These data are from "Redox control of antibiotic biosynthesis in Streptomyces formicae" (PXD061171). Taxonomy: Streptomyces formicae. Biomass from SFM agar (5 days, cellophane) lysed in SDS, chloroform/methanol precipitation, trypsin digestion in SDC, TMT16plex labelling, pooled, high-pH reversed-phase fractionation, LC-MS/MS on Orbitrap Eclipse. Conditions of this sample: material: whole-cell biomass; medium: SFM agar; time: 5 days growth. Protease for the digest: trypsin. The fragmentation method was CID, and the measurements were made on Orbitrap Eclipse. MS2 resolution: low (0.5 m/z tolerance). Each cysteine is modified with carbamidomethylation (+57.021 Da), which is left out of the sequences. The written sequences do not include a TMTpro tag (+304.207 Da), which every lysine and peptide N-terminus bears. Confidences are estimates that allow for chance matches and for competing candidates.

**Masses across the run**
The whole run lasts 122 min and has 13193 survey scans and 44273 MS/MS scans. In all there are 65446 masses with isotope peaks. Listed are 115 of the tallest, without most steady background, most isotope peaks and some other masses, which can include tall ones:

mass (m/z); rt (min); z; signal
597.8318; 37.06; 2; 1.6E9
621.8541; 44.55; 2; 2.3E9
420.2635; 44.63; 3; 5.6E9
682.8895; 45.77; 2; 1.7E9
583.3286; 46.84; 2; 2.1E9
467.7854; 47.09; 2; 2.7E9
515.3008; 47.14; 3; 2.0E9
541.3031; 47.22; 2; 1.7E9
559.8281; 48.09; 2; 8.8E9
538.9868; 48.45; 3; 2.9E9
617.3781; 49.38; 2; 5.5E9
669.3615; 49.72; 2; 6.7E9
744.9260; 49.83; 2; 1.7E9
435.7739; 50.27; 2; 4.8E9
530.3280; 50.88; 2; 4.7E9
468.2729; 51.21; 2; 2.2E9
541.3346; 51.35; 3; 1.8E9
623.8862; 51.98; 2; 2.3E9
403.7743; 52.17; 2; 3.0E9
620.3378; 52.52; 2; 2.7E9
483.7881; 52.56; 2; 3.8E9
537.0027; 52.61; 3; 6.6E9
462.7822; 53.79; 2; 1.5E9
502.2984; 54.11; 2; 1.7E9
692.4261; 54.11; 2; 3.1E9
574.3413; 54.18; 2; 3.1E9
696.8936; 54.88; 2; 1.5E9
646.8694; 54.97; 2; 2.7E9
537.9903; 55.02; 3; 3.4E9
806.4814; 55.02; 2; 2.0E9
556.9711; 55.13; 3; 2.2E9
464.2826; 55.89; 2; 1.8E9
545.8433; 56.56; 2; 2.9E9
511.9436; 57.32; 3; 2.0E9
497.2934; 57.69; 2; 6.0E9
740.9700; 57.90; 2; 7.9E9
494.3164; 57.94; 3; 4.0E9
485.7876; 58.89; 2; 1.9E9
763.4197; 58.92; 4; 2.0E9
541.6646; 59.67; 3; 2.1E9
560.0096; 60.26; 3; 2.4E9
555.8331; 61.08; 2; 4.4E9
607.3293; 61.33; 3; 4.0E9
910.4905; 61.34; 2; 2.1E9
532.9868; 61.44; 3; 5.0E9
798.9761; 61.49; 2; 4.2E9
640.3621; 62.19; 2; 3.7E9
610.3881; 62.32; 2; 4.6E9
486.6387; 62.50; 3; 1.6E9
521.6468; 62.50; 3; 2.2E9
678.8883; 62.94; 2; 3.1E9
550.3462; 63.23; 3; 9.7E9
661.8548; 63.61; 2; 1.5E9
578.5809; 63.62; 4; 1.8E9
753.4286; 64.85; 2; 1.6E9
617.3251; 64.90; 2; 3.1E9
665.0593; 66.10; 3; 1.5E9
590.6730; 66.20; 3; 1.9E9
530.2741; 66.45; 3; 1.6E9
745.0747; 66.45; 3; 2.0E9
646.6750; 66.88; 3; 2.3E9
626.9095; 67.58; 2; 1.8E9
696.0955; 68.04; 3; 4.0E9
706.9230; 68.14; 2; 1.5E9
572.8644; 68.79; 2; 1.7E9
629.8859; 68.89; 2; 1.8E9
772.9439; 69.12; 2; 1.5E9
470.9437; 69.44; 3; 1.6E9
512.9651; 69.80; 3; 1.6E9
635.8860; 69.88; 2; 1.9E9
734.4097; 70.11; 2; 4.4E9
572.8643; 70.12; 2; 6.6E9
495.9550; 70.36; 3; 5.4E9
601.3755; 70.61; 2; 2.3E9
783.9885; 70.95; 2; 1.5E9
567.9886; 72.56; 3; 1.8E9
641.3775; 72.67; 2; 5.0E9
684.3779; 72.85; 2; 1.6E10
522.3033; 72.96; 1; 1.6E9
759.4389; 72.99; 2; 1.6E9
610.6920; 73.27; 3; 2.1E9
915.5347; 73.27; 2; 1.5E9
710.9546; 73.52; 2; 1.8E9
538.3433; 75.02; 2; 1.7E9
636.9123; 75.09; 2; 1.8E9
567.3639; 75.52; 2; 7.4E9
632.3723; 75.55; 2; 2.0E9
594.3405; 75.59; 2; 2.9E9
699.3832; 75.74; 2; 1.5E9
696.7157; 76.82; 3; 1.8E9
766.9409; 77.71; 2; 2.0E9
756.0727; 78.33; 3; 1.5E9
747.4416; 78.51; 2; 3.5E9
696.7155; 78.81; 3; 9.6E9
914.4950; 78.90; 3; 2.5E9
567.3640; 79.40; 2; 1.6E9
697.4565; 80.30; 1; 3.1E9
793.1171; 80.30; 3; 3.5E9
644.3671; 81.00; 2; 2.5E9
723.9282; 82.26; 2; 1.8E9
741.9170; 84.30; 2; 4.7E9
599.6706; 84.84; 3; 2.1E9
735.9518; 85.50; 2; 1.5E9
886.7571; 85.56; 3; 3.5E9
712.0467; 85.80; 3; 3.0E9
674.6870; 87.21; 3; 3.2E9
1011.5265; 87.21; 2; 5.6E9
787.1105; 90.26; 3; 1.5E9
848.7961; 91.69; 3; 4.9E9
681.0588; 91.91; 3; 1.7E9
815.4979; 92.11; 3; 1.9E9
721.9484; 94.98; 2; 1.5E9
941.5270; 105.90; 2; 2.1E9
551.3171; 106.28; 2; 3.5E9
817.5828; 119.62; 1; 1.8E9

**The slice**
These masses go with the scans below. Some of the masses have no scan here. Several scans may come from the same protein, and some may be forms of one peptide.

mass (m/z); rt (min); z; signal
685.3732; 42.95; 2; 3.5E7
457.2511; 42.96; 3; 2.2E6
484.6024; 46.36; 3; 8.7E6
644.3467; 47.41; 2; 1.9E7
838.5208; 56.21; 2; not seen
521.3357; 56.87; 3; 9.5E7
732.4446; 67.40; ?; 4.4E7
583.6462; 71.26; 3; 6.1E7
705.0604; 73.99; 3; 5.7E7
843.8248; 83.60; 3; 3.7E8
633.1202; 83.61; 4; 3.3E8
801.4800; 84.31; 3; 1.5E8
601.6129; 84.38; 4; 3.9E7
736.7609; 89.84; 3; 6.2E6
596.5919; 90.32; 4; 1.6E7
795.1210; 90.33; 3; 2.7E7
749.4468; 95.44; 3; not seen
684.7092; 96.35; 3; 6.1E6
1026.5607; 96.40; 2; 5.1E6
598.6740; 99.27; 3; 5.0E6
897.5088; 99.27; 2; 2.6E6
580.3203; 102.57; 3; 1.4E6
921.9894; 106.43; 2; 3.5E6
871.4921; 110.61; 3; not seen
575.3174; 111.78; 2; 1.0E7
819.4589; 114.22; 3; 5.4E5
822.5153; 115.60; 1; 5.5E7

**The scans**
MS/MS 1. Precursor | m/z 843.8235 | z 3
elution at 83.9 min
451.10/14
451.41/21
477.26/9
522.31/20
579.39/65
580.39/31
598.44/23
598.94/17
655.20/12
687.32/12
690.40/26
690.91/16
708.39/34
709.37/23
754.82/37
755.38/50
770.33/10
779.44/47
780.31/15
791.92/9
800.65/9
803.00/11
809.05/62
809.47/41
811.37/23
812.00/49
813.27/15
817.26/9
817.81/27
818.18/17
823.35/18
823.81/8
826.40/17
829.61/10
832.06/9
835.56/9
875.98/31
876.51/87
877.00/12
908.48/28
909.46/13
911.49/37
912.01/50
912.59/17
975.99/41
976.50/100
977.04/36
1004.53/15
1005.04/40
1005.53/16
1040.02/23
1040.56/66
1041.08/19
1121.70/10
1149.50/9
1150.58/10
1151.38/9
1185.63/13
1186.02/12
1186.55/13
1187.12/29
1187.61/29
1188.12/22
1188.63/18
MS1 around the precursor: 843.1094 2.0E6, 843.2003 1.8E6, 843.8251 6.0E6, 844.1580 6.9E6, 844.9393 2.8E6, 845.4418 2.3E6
Annotation: 451.41 -> y_1 +K, 522.31 -> y_2 +A, 579.39 -> y_3 +G, 708.39 -> y_4 +E, 779.44 -> y_5 +A, 908.48 -> y_6 +E, 1150.58 -> y_8 +EL, 598.44 -> b_5^2+, 755.38 -> b_8^2+ +LAE, 811.37 -> b_9^2+ +L, 875.98 -> b_10^2+ +E, 912.01 -> b_11^2+ +A, 976.50 -> b_12^2+ +E, 1005.04 -> b_13^2+ +G, 1040.56 -> b_14^2+ +A, 690.40 -> b_7^2+ or y_4-18, 580.39 -> y_3 13C, 780.31 -> y_5 13C, 909.46 -> y_6 13C, 1151.38 -> y_8 13C
Rank 1: KLETDLAELEAEGAK
Match confidence: high, 99%
Source protein: DNA-directed RNA polymerase subunit beta' (rpoC, A0A291QEE4)

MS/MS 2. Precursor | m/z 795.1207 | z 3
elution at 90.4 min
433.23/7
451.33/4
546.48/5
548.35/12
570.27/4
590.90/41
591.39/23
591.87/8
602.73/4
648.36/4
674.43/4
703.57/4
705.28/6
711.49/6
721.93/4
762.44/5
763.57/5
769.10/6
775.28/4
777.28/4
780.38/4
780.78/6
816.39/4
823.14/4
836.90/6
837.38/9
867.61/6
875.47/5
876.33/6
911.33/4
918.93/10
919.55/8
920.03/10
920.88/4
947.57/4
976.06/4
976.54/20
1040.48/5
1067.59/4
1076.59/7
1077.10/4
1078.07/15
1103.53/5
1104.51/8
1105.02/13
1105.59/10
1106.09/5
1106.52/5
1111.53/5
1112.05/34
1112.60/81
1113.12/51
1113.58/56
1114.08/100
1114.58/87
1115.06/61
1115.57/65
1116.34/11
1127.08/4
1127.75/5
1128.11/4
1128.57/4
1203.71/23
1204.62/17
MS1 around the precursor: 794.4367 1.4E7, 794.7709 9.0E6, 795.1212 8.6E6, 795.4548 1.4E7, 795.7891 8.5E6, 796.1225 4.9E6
Annotation: 451.33 -> y_1 +K, 548.35 -> y_2 +P, 711.49 -> y_3 +Y, 867.61 -> y_4 +R, 1067.59 -> y_6 +AE, 590.90 -> y_7^2+ +L, 648.36 -> y_8^2+ +D, 919.55 -> y_13^2+, 976.54 -> y_14^2+ +L, 546.48 -> b_2 +QL, 762.44 -> b_4 +SE, 875.47 -> b_5 +I, 1203.71 -> b_8 +VND, 837.38 -> b_12^2+, 918.93 -> b_13^2+ +Y, 1204.62 -> b_8 13C
Rank 1: QLSEIVNDLAERYPK
Match confidence: fairly high, 90%
Source protein: DNA-directed RNA polymerase subunit beta' (rpoC, A0A291QEE4)

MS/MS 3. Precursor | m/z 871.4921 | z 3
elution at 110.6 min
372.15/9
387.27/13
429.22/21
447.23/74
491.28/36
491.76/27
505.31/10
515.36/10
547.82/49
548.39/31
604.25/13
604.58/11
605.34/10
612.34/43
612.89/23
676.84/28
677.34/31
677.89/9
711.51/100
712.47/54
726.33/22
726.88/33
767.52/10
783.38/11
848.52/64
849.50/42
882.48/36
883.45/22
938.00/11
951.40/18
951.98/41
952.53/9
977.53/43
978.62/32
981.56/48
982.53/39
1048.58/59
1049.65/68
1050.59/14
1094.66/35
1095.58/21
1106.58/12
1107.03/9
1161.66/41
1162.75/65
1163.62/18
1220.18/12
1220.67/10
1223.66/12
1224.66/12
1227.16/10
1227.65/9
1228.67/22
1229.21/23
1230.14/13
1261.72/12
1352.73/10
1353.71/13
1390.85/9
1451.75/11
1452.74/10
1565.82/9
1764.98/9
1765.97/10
Annotation: 515.36 -> y_4, 711.51 -> y_6 +PV, 848.52 -> y_7 +H, 977.53 -> y_8 +E, 1048.58 -> y_9 +A, 1161.66 -> y_10 +I, 505.31 -> b_2 +TV, 767.52 -> b_4 +VY, 882.48 -> b_5 +D, 981.56 -> b_6 +V, 491.28 -> b_6^2+, 1094.66 -> b_7 +L, 547.82 -> b_7^2+, 1223.66 -> b_8 +E, 612.34 -> b_8^2+, 1352.73 -> b_9 +E, 676.84 -> b_9^2+, 1451.75 -> b_10 +V, 726.88 -> b_10^2+, 783.38 -> b_11^2+ +I, 1764.98 -> b_13 +AE, 951.98 -> b_14^2+ +H, 1049.65 -> b_16^2+ +PV, 1106.58 -> b_17^2+ +L, 1162.75 -> b_18^2+ +L, 1220.18 -> b_19^2+ +N, 712.47 -> y_6 13C, 849.50 -> y_7 13C, 883.45 -> b_5 13C, 978.62 -> y_8 13C, 1095.58 -> b_7 13C, 1452.74 -> b_10 13C, 1765.97 -> b_13 13C
Rank 1: TVVYDVLEEVIAEHPVLLNR
Match confidence: high, 99%
Source protein: DNA-directed RNA polymerase subunit beta' (rpoC, A0A291QEE4)

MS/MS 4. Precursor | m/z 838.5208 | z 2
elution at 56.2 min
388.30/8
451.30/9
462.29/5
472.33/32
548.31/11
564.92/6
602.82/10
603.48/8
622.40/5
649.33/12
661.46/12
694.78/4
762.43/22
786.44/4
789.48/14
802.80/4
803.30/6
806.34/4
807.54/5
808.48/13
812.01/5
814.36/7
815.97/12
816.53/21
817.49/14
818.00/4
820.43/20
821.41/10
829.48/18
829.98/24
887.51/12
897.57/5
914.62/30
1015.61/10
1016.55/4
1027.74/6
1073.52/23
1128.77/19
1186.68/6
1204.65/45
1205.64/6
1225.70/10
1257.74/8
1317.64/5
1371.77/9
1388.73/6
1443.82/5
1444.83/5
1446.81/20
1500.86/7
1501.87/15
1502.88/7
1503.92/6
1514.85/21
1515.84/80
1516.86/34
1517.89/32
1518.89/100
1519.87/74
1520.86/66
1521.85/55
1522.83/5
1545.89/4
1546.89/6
Annotation: 451.30 -> y_1 +K, 661.46 -> y_3 +PI, 914.62 -> y_5 +PR, 1027.74 -> y_6 +I, 1128.77 -> y_7 +T, 564.92 -> y_7^2+, 1257.74 -> y_8 +E, 548.31 -> b_2 +NE, 649.33 -> b_3 +T, 762.43 -> b_4 +I, 1015.61 -> b_6 +PR, 1225.70 -> b_8 +PI, 897.57 -> y_5-17, 829.48 -> p-18^2+, 1016.55 -> b_6 13C
Rank 1: NETIPRPIK
Match confidence: fairly high, 90%
Source protein: DNA-directed RNA polymerase subunit beta' (rpoC, A0A291QEE4)

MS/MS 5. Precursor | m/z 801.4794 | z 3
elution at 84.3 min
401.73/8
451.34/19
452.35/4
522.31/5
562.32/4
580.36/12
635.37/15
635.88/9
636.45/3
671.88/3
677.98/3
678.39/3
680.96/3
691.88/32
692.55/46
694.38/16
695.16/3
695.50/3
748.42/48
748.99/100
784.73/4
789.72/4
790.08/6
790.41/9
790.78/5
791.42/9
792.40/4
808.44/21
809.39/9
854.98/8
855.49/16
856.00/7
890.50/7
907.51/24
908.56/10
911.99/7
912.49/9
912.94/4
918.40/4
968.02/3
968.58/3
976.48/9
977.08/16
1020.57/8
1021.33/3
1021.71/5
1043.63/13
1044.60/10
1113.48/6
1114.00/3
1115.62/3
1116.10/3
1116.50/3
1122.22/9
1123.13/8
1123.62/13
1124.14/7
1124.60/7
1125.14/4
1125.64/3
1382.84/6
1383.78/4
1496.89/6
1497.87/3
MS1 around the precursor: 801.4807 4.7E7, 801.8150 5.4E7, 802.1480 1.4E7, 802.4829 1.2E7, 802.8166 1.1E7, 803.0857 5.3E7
Annotation: 451.34 -> y_1 +K, 580.36 -> y_2 +E, 694.38 -> y_3 +N, 808.44 -> y_4 +N, 907.51 -> y_5 +V, 1020.57 -> y_6 +I, 401.73 -> b_4^2+, 1043.63 -> b_7 +LGA, 522.31 -> b_7^2+, 635.37 -> b_9^2+ +PE, 1382.84 -> b_10 +I, 691.88 -> b_10^2+, 748.42 -> b_11^2+ +I, 855.49 -> b_13^2+ +VN, 912.49 -> b_14^2+ +N, 976.48 -> b_15^2+ +E, 790.41 -> y_4-18, 791.42 -> y_4-17, 890.50 -> y_5-17, 1115.62 -> y_7-18, 452.35 -> y_1 13C, 792.40 -> y_4-17 13C, 809.39 -> y_4 13C, 908.56 -> y_5 13C, 1044.60 -> b_7 13C, 1383.78 -> b_10 13C
Rank 1: RLLDLGAPEIIVNNEK
Match confidence: high, 99%
Source protein: DNA-directed RNA polymerase subunit beta' (rpoC, A0A291QEE4)

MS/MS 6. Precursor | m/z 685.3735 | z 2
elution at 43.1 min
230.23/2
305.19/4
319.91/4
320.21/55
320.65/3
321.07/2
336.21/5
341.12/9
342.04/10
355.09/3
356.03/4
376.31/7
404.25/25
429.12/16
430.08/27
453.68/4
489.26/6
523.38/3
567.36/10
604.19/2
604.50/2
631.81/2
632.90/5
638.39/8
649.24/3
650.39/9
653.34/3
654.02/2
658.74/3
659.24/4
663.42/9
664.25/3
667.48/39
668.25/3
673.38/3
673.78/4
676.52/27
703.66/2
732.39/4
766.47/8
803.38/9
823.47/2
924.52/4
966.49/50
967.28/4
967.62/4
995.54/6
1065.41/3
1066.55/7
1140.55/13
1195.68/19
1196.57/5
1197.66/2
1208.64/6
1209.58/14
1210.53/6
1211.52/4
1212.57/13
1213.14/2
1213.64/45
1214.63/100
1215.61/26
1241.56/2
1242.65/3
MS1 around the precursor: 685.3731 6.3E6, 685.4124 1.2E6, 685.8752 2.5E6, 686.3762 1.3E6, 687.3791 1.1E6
Annotation: 732.39 -> y_7, 803.38 -> y_8 +A, 966.49 -> y_9 +Y, 404.25 -> b_1 +V, 567.36 -> b_2 +Y, 638.39 -> b_3 +A, 766.47 -> b_4 +Q, 823.47 -> b_5 +G, 924.52 -> b_6 +T, 995.54 -> b_7 +A, 1066.55 -> b_8 +A, 1195.68 -> b_9 +E, 429.12 -> y_4-17, 376.31 -> a_1, 676.52 -> p-18^2+, 1196.57 -> b_9 13C
Rank 1: VYAQGTAAER
Match confidence: high, 99%
Source protein: Sugar phosphate isomerase/epimerase (KY5_6936, A0A291QKF3)

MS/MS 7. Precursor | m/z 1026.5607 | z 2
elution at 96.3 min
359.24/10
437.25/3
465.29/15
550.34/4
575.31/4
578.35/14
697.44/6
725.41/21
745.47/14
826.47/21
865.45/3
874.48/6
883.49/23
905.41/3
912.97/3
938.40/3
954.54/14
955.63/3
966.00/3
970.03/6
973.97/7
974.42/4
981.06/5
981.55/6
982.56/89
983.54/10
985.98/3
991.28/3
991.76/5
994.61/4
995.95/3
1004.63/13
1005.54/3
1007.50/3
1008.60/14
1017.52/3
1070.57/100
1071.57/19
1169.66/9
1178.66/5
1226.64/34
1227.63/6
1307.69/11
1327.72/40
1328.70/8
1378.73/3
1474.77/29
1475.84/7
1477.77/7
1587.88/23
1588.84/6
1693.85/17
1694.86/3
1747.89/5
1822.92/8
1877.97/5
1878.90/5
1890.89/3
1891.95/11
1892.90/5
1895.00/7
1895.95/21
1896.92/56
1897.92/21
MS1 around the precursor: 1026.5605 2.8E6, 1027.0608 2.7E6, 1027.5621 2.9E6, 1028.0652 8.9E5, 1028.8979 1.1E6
Annotation: 359.24 -> y_3 +LAR, 575.31 -> y_5 +TD, 745.47 -> y_7 +AV, 874.48 -> y_8 +E, 1070.57 -> y_10 +PV, 1169.66 -> y_11 +V, 1226.64 -> y_12 +G, 1327.72 -> y_13 +T, 1474.77 -> y_14 +F, 1587.88 -> y_15 +L, 465.29 -> b_1 +C, 578.35 -> b_2 +L, 725.41 -> b_3 +F, 826.47 -> b_4 +T, 883.49 -> b_5 +G, 982.56 -> b_6 +V, 1178.66 -> b_8 +PV, 1307.69 -> b_9 +E, 1378.73 -> b_10 +A, 1477.77 -> b_11 +V, 1693.85 -> b_13 +TD, 1877.97 -> b_15 +LA, 865.45 -> b_5-18, 437.25 -> a_1, 550.34 -> a_2, 697.44 -> a_3, 954.54 -> a_6, 1017.52 -> p-18^2+, 983.54 -> b_6 13C, 1071.57 -> y_10 13C, 1227.63 -> y_12 13C, 1328.70 -> y_13 13C, 1475.84 -> y_14 13C, 1588.84 -> y_15 13C, 1694.86 -> b_13 13C, 1878.90 -> b_15 13C
Rank 1: CLFTGVPVEAVTDLAR
Match confidence: high, 99%
Source protein: Sugar phosphate isomerase/epimerase (KY5_6936, A0A291QKF3)

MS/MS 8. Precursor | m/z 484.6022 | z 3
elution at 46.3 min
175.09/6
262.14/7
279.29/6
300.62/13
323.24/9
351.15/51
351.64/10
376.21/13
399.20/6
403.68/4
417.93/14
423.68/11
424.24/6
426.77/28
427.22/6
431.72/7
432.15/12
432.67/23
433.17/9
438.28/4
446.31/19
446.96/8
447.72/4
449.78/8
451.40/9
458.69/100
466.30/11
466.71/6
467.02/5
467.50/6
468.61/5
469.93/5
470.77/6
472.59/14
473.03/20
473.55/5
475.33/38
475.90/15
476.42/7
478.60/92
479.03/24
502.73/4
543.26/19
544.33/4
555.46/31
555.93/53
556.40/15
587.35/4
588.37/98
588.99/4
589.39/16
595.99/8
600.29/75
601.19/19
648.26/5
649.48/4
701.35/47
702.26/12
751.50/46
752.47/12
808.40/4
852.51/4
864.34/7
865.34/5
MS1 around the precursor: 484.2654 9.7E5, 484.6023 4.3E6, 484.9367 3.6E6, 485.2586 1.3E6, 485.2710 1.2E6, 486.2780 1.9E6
Annotation: 175.09 -> y_1 +R, 262.14 -> y_2 +S, 399.20 -> y_3 +H, 543.26 -> y_5 +GS, 600.29 -> y_6 +G, 300.62 -> y_6^2+, 701.35 -> y_7 +T, 351.15 -> y_7^2+, 864.34 -> y_8 +Y, 432.67 -> y_8^2+, 376.21 -> b_1 +A, 475.33 -> b_2 +V, 588.37 -> b_3 +L, 751.50 -> b_4 +Y, 852.51 -> b_5 +T, 426.77 -> b_5^2+, 595.99 -> b_9^2+, 423.68 -> y_8-18^2+, 417.93 -> b_5-18^2+, 446.31 -> b_6-18^2+, 478.60 -> p-18^3+, 544.33 -> y_5 13C, 601.19 -> y_6 13C, 702.26 -> y_7 13C, 752.47 -> b_4 13C, 865.34 -> y_8 13C
Rank 1: AVLYTGGSHSR
Match confidence: high, 99%
Source protein: Putative phosphatase (KY5_3166c, A0A291Q9S3)

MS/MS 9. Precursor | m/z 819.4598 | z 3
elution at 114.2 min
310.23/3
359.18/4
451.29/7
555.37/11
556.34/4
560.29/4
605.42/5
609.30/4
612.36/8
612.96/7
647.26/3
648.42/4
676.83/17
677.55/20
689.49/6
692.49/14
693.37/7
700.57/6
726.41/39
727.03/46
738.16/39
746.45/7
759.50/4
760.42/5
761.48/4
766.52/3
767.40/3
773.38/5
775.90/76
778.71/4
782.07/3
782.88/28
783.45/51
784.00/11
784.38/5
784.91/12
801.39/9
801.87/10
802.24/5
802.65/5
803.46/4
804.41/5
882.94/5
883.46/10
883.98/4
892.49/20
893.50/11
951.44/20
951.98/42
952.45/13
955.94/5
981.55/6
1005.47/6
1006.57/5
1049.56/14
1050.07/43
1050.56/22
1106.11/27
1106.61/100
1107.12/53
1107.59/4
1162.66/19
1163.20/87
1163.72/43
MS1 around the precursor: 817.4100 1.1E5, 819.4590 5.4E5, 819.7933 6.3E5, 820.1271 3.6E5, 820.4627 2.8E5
Compared with scan 3, the neutral mass is about 156.10 Da lighter. Shared peaks include scan 3's b_6, b_9^2+, b_10^2+, b_14^2+, b_16^2+, b_17^2+ and b_18^2+. Shifted by that mass: scan 3's y_4 to 359.18 (y_3 here), y_6 to 555.37 (y_5 here), y_7 to 692.49 (y_6 here), y_9 to 892.49 (y_8 here), y_10 to 1005.47 (y_9 here).
Annotation: 359.18 -> y_3 +LLN, 555.37 -> y_5 +PV, 692.49 -> y_6 +H, 892.49 -> y_8 +AE, 1005.47 -> y_9 +I, 738.16 -> y_13^2+, 981.55 -> b_6, 676.83 -> b_9^2+ +LEE, 726.41 -> b_10^2+ +V, 782.88 -> b_11^2+ +I, 883.46 -> b_13^2+ +AE, 951.98 -> b_14^2+ +H, 1050.07 -> b_16^2+ +PV, 1106.61 -> b_17^2+ +L, 1162.66 -> b_18^2+ +L, 804.41 -> y_7-17, 556.34 -> y_5 13C, 693.37 -> y_6 13C, 893.50 -> y_8 13C
Rank 1: TVVYDVLEEVIAEHPVLLN
Match confidence: fairly high, 90%
Source protein: DNA-directed RNA polymerase subunit beta' (rpoC, A0A291QEE4)

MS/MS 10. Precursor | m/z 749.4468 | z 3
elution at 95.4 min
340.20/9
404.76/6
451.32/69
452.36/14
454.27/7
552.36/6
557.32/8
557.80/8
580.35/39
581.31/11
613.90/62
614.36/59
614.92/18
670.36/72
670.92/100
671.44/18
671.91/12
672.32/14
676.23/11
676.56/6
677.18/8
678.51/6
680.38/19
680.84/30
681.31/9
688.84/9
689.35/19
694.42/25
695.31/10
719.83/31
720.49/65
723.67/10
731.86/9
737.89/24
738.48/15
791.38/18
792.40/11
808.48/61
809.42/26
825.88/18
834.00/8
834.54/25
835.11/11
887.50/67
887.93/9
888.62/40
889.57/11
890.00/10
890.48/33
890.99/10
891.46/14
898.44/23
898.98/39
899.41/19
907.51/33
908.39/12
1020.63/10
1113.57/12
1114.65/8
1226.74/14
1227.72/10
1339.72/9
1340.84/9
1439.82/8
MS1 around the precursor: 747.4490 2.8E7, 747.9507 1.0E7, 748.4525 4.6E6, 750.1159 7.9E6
Relative to scan 5, the neutral mass is about 156.10 Da lighter. Recurring here: that scan's y_1, y_2, y_3, y_4, y_5 and y_6. Shifted by that mass, divided by the ion's charge: scan 5's b_7 to 887.50 (b_6 here), b_9^2+ to 557.80 (b_8^2+ here), b_10 to 1226.74 (b_9 here), b_10^2+ to 613.90 (b_9^2+ here), b_11^2+ to 670.36 (b_10^2+ here).
Annotation: 451.32 -> y_1 +K, 580.35 -> y_2 +E, 694.42 -> y_3 +N, 808.48 -> y_4 +N, 404.76 -> y_4^2+, 907.51 -> y_5 +V, 454.27 -> y_5^2+, 1020.63 -> y_6 +I, 680.84 -> y_9^2+ +PEI, 887.50 -> b_6, 1113.57 -> b_8 +PE, 557.80 -> b_8^2+, 1226.74 -> b_9 +I, 613.90 -> b_9^2+, 1339.72 -> b_10 +I, 670.36 -> b_10^2+, 719.83 -> b_11^2+ +V, 834.00 -> b_13^2+ +NN, 898.98 -> b_14^2+ +E, 676.56 -> y_3-18, 791.38 -> y_4-17, 890.48 -> y_5-17, 452.36 -> y_1 13C, 581.31 -> y_2 13C, 695.31 -> y_3 13C, 792.40 -> y_4-17 13C, 809.42 -> y_4 13C, 908.39 -> y_5 13C, 1114.65 -> b_8 13C, 1227.72 -> b_9 13C, 1340.84 -> b_10 13C
Rank 1: LLDLGAPEIIVNNEK
Match confidence: high, 99%
Source protein: DNA-directed RNA polymerase subunit beta' (rpoC, A0A291QEE4)

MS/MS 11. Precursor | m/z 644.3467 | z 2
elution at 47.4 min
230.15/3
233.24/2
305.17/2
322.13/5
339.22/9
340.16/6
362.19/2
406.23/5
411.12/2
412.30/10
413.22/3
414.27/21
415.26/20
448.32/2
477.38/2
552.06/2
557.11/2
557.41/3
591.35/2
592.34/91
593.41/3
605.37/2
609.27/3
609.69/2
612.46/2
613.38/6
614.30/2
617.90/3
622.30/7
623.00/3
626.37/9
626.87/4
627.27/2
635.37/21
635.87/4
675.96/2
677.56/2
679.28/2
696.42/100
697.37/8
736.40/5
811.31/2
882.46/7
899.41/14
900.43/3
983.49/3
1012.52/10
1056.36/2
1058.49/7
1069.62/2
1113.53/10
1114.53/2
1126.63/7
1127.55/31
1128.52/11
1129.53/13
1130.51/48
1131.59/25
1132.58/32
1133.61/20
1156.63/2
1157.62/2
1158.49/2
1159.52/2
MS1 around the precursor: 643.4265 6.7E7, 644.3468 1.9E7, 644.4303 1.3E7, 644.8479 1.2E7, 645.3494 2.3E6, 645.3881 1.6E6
Annotation: 609.27 -> y_5, 696.42 -> y_6 +S, 811.31 -> y_7 +D, 882.46 -> y_8 +A, 406.23 -> b_1 +T, 477.38 -> b_2 +A, 592.34 -> b_3 +D, 736.40 -> b_5 +SG, 899.41 -> b_6 +Y, 1012.52 -> b_7 +L, 1113.53 -> b_8 +T, 591.35 -> y_5-18, 635.37 -> p-18^2+, 593.41 -> b_3 13C, 697.37 -> y_6 13C, 900.43 -> b_6 13C, 1114.53 -> b_8 13C
Rank 1: TADSGYLTR
Match confidence: high, 99%
Source protein: DNA-directed RNA polymerase subunit beta' (rpoC, A0A291QEE4)

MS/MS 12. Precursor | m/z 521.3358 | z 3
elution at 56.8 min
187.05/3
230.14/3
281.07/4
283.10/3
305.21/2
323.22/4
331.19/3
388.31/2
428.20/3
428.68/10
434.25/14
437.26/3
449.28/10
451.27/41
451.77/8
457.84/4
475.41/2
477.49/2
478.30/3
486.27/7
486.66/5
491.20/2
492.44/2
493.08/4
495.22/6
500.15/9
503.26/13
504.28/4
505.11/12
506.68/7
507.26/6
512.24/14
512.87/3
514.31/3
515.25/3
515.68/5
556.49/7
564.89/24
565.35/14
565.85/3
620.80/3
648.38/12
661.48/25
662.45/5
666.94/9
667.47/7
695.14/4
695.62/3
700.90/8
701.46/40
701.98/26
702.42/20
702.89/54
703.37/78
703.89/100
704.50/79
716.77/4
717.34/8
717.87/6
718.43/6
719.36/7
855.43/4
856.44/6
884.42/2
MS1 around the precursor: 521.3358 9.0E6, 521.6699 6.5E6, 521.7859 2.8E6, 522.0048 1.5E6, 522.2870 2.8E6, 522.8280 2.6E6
Against scan 4, this peptide measures about 114.04 Da lighter. The peaks in common include that scan's y_3 and y_7^2+. Moved by the same mass: scan 4's b_2 to 434.25 (b_1 here), b_4 to 648.38 (b_3 here).
Annotation: 661.48 -> y_3 +PIK, 457.84 -> y_5^2+ +PR, 514.31 -> y_6^2+ +I, 564.89 -> y_7^2+ +T, 434.25 -> b_1 +E, 648.38 -> b_3 +TI, 451.77 -> b_5^2+ +PR, 500.15 -> b_6^2+ +P, 507.26 -> a_2, 449.28 -> y_5-17^2+ or y_5-18^2+, 662.45 -> y_3 13C
Rank 1: ETIPRPIK
Match confidence: high, 98%
Source protein: DNA-directed RNA polymerase subunit beta' (rpoC, A0A291QEE4)

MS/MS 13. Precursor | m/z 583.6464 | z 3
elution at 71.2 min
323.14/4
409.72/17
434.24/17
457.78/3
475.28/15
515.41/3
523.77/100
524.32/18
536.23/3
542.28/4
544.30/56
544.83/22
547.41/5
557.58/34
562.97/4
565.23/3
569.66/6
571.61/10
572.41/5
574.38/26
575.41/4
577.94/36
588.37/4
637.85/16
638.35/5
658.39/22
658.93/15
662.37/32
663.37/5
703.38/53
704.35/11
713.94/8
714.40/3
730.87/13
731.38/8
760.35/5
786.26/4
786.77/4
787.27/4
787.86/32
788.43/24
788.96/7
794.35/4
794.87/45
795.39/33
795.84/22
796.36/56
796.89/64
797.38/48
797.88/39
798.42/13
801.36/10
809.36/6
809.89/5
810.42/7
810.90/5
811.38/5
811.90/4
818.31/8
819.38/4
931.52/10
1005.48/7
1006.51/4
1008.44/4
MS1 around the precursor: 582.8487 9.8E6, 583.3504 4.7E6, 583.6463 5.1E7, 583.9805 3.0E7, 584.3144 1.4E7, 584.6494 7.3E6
Annotation: 475.28 -> y_3 +WNR, 574.38 -> y_4 +V, 703.38 -> y_5 +E, 818.31 -> y_6 +D, 931.52 -> y_7 +L, 544.30 -> y_8^2+ +R, 658.39 -> y_10^2+ +ID, 434.24 -> b_1 +E, 547.41 -> b_2 +I, 662.37 -> b_3 +D, 523.77 -> b_6^2+ +RLD, 588.37 -> b_7^2+ +E, 637.85 -> b_8^2+ +V, 730.87 -> b_9^2+ +W, 787.86 -> b_10^2+ +N, 409.72 -> y_6^2+ or b_4^2+, 577.94 -> p-18^3+, 575.41 -> y_4 13C, 663.37 -> b_3 13C, 704.35 -> y_5 13C, 819.38 -> y_6 13C
Rank 1: EIDRLDEVWNR
Match confidence: high, 99%
Source protein: DNA-directed RNA polymerase subunit beta' (rpoC, A0A291QEE4)

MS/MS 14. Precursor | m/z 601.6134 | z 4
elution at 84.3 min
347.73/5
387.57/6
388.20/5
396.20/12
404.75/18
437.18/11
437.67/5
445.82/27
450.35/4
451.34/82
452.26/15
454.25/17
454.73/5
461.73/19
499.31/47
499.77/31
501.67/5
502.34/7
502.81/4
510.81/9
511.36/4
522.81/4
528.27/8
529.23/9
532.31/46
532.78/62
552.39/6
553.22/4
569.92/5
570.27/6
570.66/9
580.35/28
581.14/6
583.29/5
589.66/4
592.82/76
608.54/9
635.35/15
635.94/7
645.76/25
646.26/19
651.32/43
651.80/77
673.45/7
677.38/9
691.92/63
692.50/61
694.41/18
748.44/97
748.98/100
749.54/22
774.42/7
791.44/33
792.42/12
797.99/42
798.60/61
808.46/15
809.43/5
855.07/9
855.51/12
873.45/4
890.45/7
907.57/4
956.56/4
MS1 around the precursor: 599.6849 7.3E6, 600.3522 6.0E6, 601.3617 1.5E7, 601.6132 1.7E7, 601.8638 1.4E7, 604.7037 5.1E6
Annotation: 451.34 -> y_1 +K, 580.35 -> y_2 +E, 694.41 -> y_3 +N, 347.73 -> y_3^2+, 808.46 -> y_4 +N, 404.75 -> y_4^2+, 907.57 -> y_5 +V, 454.25 -> y_5^2+, 510.81 -> y_6^2+ +I, 635.35 -> b_9^2+, 691.92 -> b_10^2+ +I, 748.44 -> b_11^2+ +I, 797.99 -> b_12^2+ +V, 855.51 -> b_13^2+ +N, 677.38 -> y_3-17, 890.45 -> y_5-17, 452.26 -> y_1 13C, 809.43 -> y_4 13C
Rank 1: RLLDLGAPEIIVNNEK selected as M+1
Match confidence: high, 99%
Source protein: DNA-directed RNA polymerase subunit beta' (rpoC, A0A291QEE4)

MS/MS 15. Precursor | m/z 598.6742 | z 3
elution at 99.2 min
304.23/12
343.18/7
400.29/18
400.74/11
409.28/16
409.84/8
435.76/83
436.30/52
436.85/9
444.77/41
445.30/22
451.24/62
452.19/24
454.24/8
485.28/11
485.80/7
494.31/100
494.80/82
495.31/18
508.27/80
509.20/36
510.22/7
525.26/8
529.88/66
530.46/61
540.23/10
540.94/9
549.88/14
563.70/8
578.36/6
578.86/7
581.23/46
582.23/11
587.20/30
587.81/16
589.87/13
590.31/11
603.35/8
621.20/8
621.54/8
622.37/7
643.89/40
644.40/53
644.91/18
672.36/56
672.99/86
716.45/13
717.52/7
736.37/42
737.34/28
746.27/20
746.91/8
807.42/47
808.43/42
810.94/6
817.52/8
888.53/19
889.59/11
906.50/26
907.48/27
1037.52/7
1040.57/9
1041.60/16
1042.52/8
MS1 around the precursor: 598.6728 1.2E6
Annotation: 304.23 -> y_2 +ER, 451.24 -> y_3 +F, 508.27 -> y_4 +G, 736.37 -> y_6 +DL, 807.42 -> y_7 +A, 906.50 -> y_8 +V, 454.24 -> y_8^2+, 540.23 -> y_10^2+ +TA, 716.45 -> b_4, 817.52 -> b_5 +T, 409.28 -> b_5^2+, 888.53 -> b_6 +A, 494.31 -> b_7^2+ +V, 529.88 -> b_8^2+ +A, 643.89 -> b_10^2+ +DL, 672.36 -> b_11^2+ +G, 746.27 -> b_12^2+ +F, 810.94 -> b_13^2+ +E, 485.28 -> b_7-18^2+, 1041.60 -> b_8-17, 578.36 -> b_9-18^2+, 452.19 -> y_3 13C, 509.20 -> y_4 13C, 717.52 -> b_4 13C, 889.59 -> b_6 13C, 1042.52 -> b_8-17 13C
Rank 1: QGLLTAVADLGFER
Match confidence: high, 99%
Source protein: Transcriptional regulator, TetR family (KY5_0724c, A0A291Q2B2)

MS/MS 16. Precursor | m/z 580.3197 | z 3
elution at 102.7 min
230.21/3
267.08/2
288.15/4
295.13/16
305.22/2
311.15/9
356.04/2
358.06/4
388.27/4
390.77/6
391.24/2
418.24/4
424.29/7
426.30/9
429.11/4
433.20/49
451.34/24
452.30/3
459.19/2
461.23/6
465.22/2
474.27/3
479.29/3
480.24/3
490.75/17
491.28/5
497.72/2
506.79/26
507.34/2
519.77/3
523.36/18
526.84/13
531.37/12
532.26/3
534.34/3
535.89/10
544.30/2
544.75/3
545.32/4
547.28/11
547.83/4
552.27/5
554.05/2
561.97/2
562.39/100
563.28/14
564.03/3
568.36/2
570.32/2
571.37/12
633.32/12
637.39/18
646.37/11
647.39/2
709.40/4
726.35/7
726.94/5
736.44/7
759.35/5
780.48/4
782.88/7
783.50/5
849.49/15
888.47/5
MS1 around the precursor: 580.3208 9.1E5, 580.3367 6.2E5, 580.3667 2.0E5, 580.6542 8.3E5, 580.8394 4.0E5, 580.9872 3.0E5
Annotation: 288.15 -> y_2 +LR, 474.27 -> y_3 +W, 531.37 -> y_4 +G, 646.37 -> y_5 +D, 759.35 -> y_6 +L, 888.47 -> y_7 +E, 534.34 -> b_3 +SAA, 780.48 -> b_5 +VF, 426.30 -> b_6^2+ +A, 490.75 -> b_7^2+ +E, 547.28 -> b_8^2+ +L, 633.32 -> b_4 or b_10^2+, 532.26 -> y_4 13C, 647.39 -> y_5 13C
Rank 1: SAAVFAELDGWLR
Match confidence: fairly high, 90%
Source protein: Putative membrane protein (KY5_6123c, A0A291QHF5)

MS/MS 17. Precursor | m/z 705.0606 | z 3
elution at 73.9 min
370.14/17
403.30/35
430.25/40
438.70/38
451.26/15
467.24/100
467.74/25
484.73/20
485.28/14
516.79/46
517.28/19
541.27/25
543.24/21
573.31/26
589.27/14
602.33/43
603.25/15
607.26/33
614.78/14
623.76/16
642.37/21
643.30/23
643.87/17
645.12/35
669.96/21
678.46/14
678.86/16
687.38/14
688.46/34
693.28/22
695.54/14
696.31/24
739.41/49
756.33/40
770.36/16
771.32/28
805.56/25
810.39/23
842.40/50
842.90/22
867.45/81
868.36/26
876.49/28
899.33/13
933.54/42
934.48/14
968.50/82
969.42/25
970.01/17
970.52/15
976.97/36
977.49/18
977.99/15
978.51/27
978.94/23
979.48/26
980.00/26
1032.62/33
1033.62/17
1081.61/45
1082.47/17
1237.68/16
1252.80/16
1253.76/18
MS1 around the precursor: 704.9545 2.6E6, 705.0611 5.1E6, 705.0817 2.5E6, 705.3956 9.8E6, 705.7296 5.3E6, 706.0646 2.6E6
Annotation: 430.25 -> y_4, 602.33 -> y_6 +GD, 739.41 -> y_7 +H, 810.39 -> y_8 +A, 867.45 -> y_9 +G, 968.50 -> y_10 +T, 484.73 -> y_10^2+, 1081.61 -> y_11 +L, 541.27 -> y_11^2+, 1237.68 -> y_13 +GV, 607.26 -> b_4, 805.56 -> b_6 +VV, 876.49 -> b_7 +A, 933.54 -> b_8 +G, 1032.62 -> b_9 +V, 573.31 -> b_10^2+ +L, 756.33 -> b_14^2+, 842.40 -> b_16^2+ +GD, 970.01 -> b_19^2+ +AAL, 678.86 -> b_13-18^2+, 678.46 -> a_5, 603.25 -> y_6 13C, 868.36 -> y_9 13C, 934.48 -> b_8 13C, 969.42 -> y_10 13C, 1033.62 -> b_9 13C, 1082.47 -> y_11 13C
Rank 1: SGASVVAGVLTGAHGDAALR
Match confidence: high, 99%
Source protein: Phosphoglycolate phosphatase protein (KY5_3000c, A0A291Q8Y1)

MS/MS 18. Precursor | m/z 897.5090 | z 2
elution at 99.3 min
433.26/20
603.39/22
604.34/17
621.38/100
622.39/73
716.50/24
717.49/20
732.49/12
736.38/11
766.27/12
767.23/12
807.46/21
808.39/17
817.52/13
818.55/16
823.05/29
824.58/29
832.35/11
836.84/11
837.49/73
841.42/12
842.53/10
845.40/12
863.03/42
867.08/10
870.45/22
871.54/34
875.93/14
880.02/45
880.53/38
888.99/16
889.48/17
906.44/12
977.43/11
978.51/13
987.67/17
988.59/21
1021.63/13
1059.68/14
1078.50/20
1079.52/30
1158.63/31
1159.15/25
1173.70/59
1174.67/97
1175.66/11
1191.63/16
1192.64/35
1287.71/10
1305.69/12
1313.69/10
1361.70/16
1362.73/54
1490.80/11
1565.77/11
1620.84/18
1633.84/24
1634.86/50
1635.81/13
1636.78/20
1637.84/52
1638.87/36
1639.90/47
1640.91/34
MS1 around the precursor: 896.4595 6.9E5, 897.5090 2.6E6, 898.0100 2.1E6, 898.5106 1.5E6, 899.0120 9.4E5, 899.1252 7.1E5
The same neutral mass as scan 15, at another charge and at about the same time. The peaks in common include that scan's b_4, b_5, y_6, y_7 and y_8.
Annotation: 621.38 -> y_5, 736.38 -> y_6 +D, 807.46 -> y_7 +A, 906.44 -> y_8 +V, 977.43 -> y_9 +A, 1078.50 -> y_10 +T, 1191.63 -> y_11 +L, 1361.70 -> y_13 +GL, 433.26 -> b_1 +Q, 603.39 -> b_3 +GL, 716.50 -> b_4 +L, 817.52 -> b_5 +T, 987.67 -> b_7 +AV, 1173.70 -> b_9 +AD, 1490.80 -> b_12 +LGF, 1287.71 -> y_12-17, 870.45 -> b_6-18, 871.54 -> b_6-17
Rank 1: QGLLTAVADLGFER
Match confidence: high, 99%
Source protein: Transcriptional regulator, TetR family (KY5_0724c, A0A291Q2B2)

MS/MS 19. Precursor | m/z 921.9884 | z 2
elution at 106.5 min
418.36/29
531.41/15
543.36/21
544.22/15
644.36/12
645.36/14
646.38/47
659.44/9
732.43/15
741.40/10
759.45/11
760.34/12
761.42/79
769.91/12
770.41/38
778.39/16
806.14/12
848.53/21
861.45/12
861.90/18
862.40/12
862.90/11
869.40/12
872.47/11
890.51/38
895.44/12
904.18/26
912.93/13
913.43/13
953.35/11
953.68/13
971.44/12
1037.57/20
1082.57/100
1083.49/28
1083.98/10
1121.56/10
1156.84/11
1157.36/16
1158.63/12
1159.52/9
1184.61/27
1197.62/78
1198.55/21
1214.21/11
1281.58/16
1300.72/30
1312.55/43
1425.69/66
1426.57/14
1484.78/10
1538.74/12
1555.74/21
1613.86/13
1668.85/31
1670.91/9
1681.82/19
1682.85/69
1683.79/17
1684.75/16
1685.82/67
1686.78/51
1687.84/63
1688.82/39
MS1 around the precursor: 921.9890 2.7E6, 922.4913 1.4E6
Annotation: 659.44 -> y_5, 953.35 -> y_7 +FF, 1082.57 -> y_8 +E, 1197.62 -> y_9 +D, 1312.55 -> y_10 +D, 1425.69 -> y_11 +L, 418.36 -> b_1 +L, 531.41 -> b_2 +L, 646.38 -> b_3 +D, 761.42 -> b_4 +D, 890.51 -> b_5 +E, 1037.57 -> b_6 +F, 1184.61 -> b_7 +F, 1484.78 -> b_9 +WN, 1555.74 -> b_10 +A, 1668.85 -> b_11 +L, 872.47 -> b_5-18, 1538.74 -> b_10-17, 912.93 -> p-18^2+, 1083.49 -> y_8 13C, 1198.55 -> y_9 13C, 1426.57 -> y_11 13C
Rank 1: LLDDEFFWNALR
Match confidence: high, 99%
Source protein: Putative cellobiose transport permease (KY5_2941, A0A291Q8C7)

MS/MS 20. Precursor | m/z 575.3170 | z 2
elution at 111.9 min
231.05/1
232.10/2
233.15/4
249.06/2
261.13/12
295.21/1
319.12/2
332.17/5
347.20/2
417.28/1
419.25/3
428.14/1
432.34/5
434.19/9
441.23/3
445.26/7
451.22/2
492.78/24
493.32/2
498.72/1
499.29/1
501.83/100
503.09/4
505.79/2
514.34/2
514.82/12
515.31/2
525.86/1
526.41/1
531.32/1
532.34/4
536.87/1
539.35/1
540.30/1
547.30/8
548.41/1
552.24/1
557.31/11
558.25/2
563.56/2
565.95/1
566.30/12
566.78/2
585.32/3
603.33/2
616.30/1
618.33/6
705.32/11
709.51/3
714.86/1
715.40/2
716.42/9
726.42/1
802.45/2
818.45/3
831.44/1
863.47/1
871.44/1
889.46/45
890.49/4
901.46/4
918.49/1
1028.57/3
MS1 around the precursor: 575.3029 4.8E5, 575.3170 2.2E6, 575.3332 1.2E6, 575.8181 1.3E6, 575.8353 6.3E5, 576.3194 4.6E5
Annotation: nothing assigned
Rank 1: none found

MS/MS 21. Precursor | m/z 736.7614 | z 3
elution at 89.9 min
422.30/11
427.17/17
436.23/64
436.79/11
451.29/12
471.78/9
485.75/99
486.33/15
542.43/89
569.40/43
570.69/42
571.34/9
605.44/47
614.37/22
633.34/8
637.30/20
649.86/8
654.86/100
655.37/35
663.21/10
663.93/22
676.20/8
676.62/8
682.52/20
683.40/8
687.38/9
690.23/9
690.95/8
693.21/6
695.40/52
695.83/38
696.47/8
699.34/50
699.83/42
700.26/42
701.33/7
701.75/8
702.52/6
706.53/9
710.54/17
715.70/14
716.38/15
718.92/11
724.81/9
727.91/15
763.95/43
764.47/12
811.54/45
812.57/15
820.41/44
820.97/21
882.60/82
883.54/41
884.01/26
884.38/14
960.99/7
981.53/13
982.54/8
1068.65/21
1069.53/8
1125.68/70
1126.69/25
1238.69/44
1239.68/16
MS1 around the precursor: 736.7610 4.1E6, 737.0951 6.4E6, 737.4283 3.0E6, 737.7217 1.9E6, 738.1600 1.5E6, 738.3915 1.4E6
Annotation: 569.40 -> y_5, 682.52 -> y_6 +L, 811.54 -> y_7 +E, 882.60 -> y_8 +A, 981.53 -> y_9 +V, 1068.65 -> y_10 +S, 1125.68 -> y_11 +G, 1238.69 -> y_12 +L, 633.34 -> b_4, 436.23 -> b_6^2+ +TH, 485.75 -> b_7^2+ +V, 542.43 -> b_8^2+ +L, 570.69 -> b_9^2+ +G, 614.37 -> b_10^2+ +S, 663.93 -> b_11^2+ +V, 699.34 -> b_12^2+ +A, 763.95 -> b_13^2+ +E, 820.41 -> b_14^2+ +L, 960.99 -> b_17^2+ +PAI, 716.38 -> b_5-18, 654.86 -> b_11-18^2+, 683.40 -> y_6 13C, 812.57 -> y_7 13C, 883.54 -> y_8 13C, 982.54 -> y_9 13C, 1069.53 -> y_10 13C, 1126.69 -> y_11 13C, 1239.68 -> y_12 13C
Rank 1: EAGATHVLGSVAELPAILR
Match confidence: high, 99%
Source protein: Phosphoglycolate phosphatase protein (KY5_3000c, A0A291Q8Y1)

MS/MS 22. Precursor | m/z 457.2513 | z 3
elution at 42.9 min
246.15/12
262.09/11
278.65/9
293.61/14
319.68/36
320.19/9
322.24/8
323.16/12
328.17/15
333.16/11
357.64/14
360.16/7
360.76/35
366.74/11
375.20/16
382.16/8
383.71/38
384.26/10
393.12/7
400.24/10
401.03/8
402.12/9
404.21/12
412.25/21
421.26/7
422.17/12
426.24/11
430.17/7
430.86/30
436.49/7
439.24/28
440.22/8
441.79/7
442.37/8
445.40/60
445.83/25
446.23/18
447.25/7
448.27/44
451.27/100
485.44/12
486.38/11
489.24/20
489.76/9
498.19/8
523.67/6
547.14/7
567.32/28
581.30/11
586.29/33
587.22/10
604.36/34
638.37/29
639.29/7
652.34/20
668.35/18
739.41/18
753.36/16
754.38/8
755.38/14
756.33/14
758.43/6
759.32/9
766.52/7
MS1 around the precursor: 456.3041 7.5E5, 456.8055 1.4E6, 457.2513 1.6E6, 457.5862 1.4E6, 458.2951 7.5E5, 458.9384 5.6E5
The same neutral mass as scan 6, at another charge and at about the same time. Recurring here: that scan's b_1, b_2, b_3 and b_4.
Annotation: 375.20 -> y_3 +AER, 446.23 -> y_4 +A, 547.14 -> y_5 +T, 604.36 -> y_6 +G, 366.74 -> y_7^2+ +Q, 402.12 -> y_8^2+ +A, 404.21 -> b_1 +V, 567.32 -> b_2 +Y, 638.37 -> b_3 +A, 766.52 -> b_4 +Q, 412.25 -> b_5^2+ +G, 498.19 -> b_7^2+ +TA, 451.27 -> p-18^3+, 447.25 -> y_4 13C, 639.29 -> b_3 13C
Rank 1: VYAQGTAAER
Match confidence: high, 99%
Source protein: Sugar phosphate isomerase/epimerase (KY5_6936, A0A291QKF3)

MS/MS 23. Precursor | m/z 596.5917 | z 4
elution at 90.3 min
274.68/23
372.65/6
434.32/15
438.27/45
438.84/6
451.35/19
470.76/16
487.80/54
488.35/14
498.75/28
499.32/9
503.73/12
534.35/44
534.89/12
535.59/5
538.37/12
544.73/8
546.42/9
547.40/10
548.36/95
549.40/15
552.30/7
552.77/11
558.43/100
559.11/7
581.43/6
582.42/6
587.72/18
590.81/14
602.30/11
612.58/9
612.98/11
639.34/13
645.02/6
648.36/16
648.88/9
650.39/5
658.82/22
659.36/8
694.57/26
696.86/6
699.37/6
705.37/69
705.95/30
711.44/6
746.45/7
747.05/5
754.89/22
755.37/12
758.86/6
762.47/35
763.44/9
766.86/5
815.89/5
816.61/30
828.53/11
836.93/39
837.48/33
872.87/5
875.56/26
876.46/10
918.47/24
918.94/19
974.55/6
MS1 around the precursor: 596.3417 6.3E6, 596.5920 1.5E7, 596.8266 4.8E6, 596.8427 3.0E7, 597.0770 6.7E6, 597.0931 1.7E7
Same neutral mass as scan 2, at another charge and at about the same time. Recurring here: that scan's b_5, b_12^2+, b_13^2+, y_1, y_2, y_3, y_7^2+ and y_8^2+.
Annotation: 451.35 -> y_1 +K, 548.36 -> y_2 +P, 274.68 -> y_2^2+, 711.44 -> y_3 +Y, 534.35 -> y_6^2+ +AER, 590.81 -> y_7^2+ +L, 648.36 -> y_8^2+ +D, 705.37 -> y_9^2+ +N, 470.76 -> y_9^3+, 754.89 -> y_10^2+ +V, 546.42 -> b_2 +QL, 762.47 -> b_4 +SE, 875.56 -> b_5 +I, 974.55 -> b_6 +V, 544.73 -> b_7^2+ +N, 602.30 -> b_8^2+ +D, 658.82 -> b_9^2+ +L, 694.57 -> b_10^2+ +A, 758.86 -> b_11^2+ +E, 836.93 -> b_12^2+ +R, 918.47 -> b_13^2+ +Y, 434.32 -> y_1-17 or y_4^2+, 549.40 -> y_2 13C, 763.44 -> b_4 13C, 876.46 -> b_5 13C
Rank 1: QLSEIVNDLAERYPK
Match confidence: high, 99%
Source protein: DNA-directed RNA polymerase subunit beta' (rpoC, A0A291QEE4)

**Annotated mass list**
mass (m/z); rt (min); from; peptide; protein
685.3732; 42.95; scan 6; VYAQGTAAER; Sugar phosphate isomerase/epimerase (A0A291QKF3)
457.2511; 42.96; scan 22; VYAQGTAAER; Sugar phosphate isomerase/epimerase (A0A291QKF3)
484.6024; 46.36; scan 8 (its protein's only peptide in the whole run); AVLYTGGSHSR; Putative phosphatase (A0A291Q9S3) (rests on one peptide)
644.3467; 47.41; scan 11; TADSGYLTR; rpoC
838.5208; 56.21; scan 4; NETIPRPIK; rpoC
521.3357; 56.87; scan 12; ETIPRPIK; rpoC
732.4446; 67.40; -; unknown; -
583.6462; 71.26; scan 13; EIDRLDEVWNR; rpoC
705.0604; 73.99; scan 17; SGASVVAGVLTGAHGDAALR; Phosphoglycolate phosphatase protein (A0A291Q8Y1)
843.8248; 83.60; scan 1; KLETDLAELEAEGAK; rpoC
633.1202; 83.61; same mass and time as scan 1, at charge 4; KLETDLAELEAEGAK; rpoC
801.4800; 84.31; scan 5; RLLDLGAPEIIVNNEK; rpoC
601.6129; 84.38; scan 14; RLLDLGAPEIIVNNEK selected as M+1; rpoC
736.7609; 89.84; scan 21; EAGATHVLGSVAELPAILR; Phosphoglycolate phosphatase protein (A0A291Q8Y1)
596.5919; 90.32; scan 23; QLSEIVNDLAERYPK; rpoC
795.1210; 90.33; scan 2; QLSEIVNDLAERYPK; rpoC
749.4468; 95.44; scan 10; LLDLGAPEIIVNNEK; rpoC
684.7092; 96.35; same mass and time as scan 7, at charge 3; CLFTGVPVEAVTDLAR; Sugar phosphate isomerase/epimerase (A0A291QKF3)
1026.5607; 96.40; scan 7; CLFTGVPVEAVTDLAR; Sugar phosphate isomerase/epimerase (A0A291QKF3)
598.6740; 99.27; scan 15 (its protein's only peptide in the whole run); QGLLTAVADLGFER; Transcriptional regulator, TetR family (A0A291Q2B2) (rests on one peptide)
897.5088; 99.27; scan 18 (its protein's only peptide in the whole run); QGLLTAVADLGFER; Transcriptional regulator, TetR family (A0A291Q2B2) (rests on one peptide)
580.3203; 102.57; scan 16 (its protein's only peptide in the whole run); SAAVFAELDGWLR; Putative membrane protein (A0A291QHF5) (rests on one peptide)
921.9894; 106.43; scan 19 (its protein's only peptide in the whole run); LLDDEFFWNALR; Putative cellobiose transport permease (A0A291Q8C7) (rests on one peptide)
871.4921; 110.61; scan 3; TVVYDVLEEVIAEHPVLLNR; rpoC
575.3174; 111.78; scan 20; unknown; -
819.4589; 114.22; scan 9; TVVYDVLEEVIAEHPVLLN; rpoC
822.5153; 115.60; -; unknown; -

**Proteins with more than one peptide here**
- Scans 1, 2, 3, 4, 5, 9, 10, 11, 12, 13, 14 and 23: 10 peptides of DNA-directed RNA polymerase subunit beta' (rpoC, A0A291QEE4). These scans cover residues 176-190, 215-225, 356-371, 481-500, 687-701, 824-832 and 862-870 of its 1299 residues.
- Scans 6, 7 and 22: 2 peptides of Sugar phosphate isomerase/epimerase (KY5_6936, A0A291QKF3). These scans cover residues 93-102 and 158-173 of its 220 residues.
- Scans 17 and 21: 2 peptides of Phosphoglycolate phosphatase protein (KY5_3000c, A0A291Q8Y1). These scans cover residues 193-231 of its 234 residues.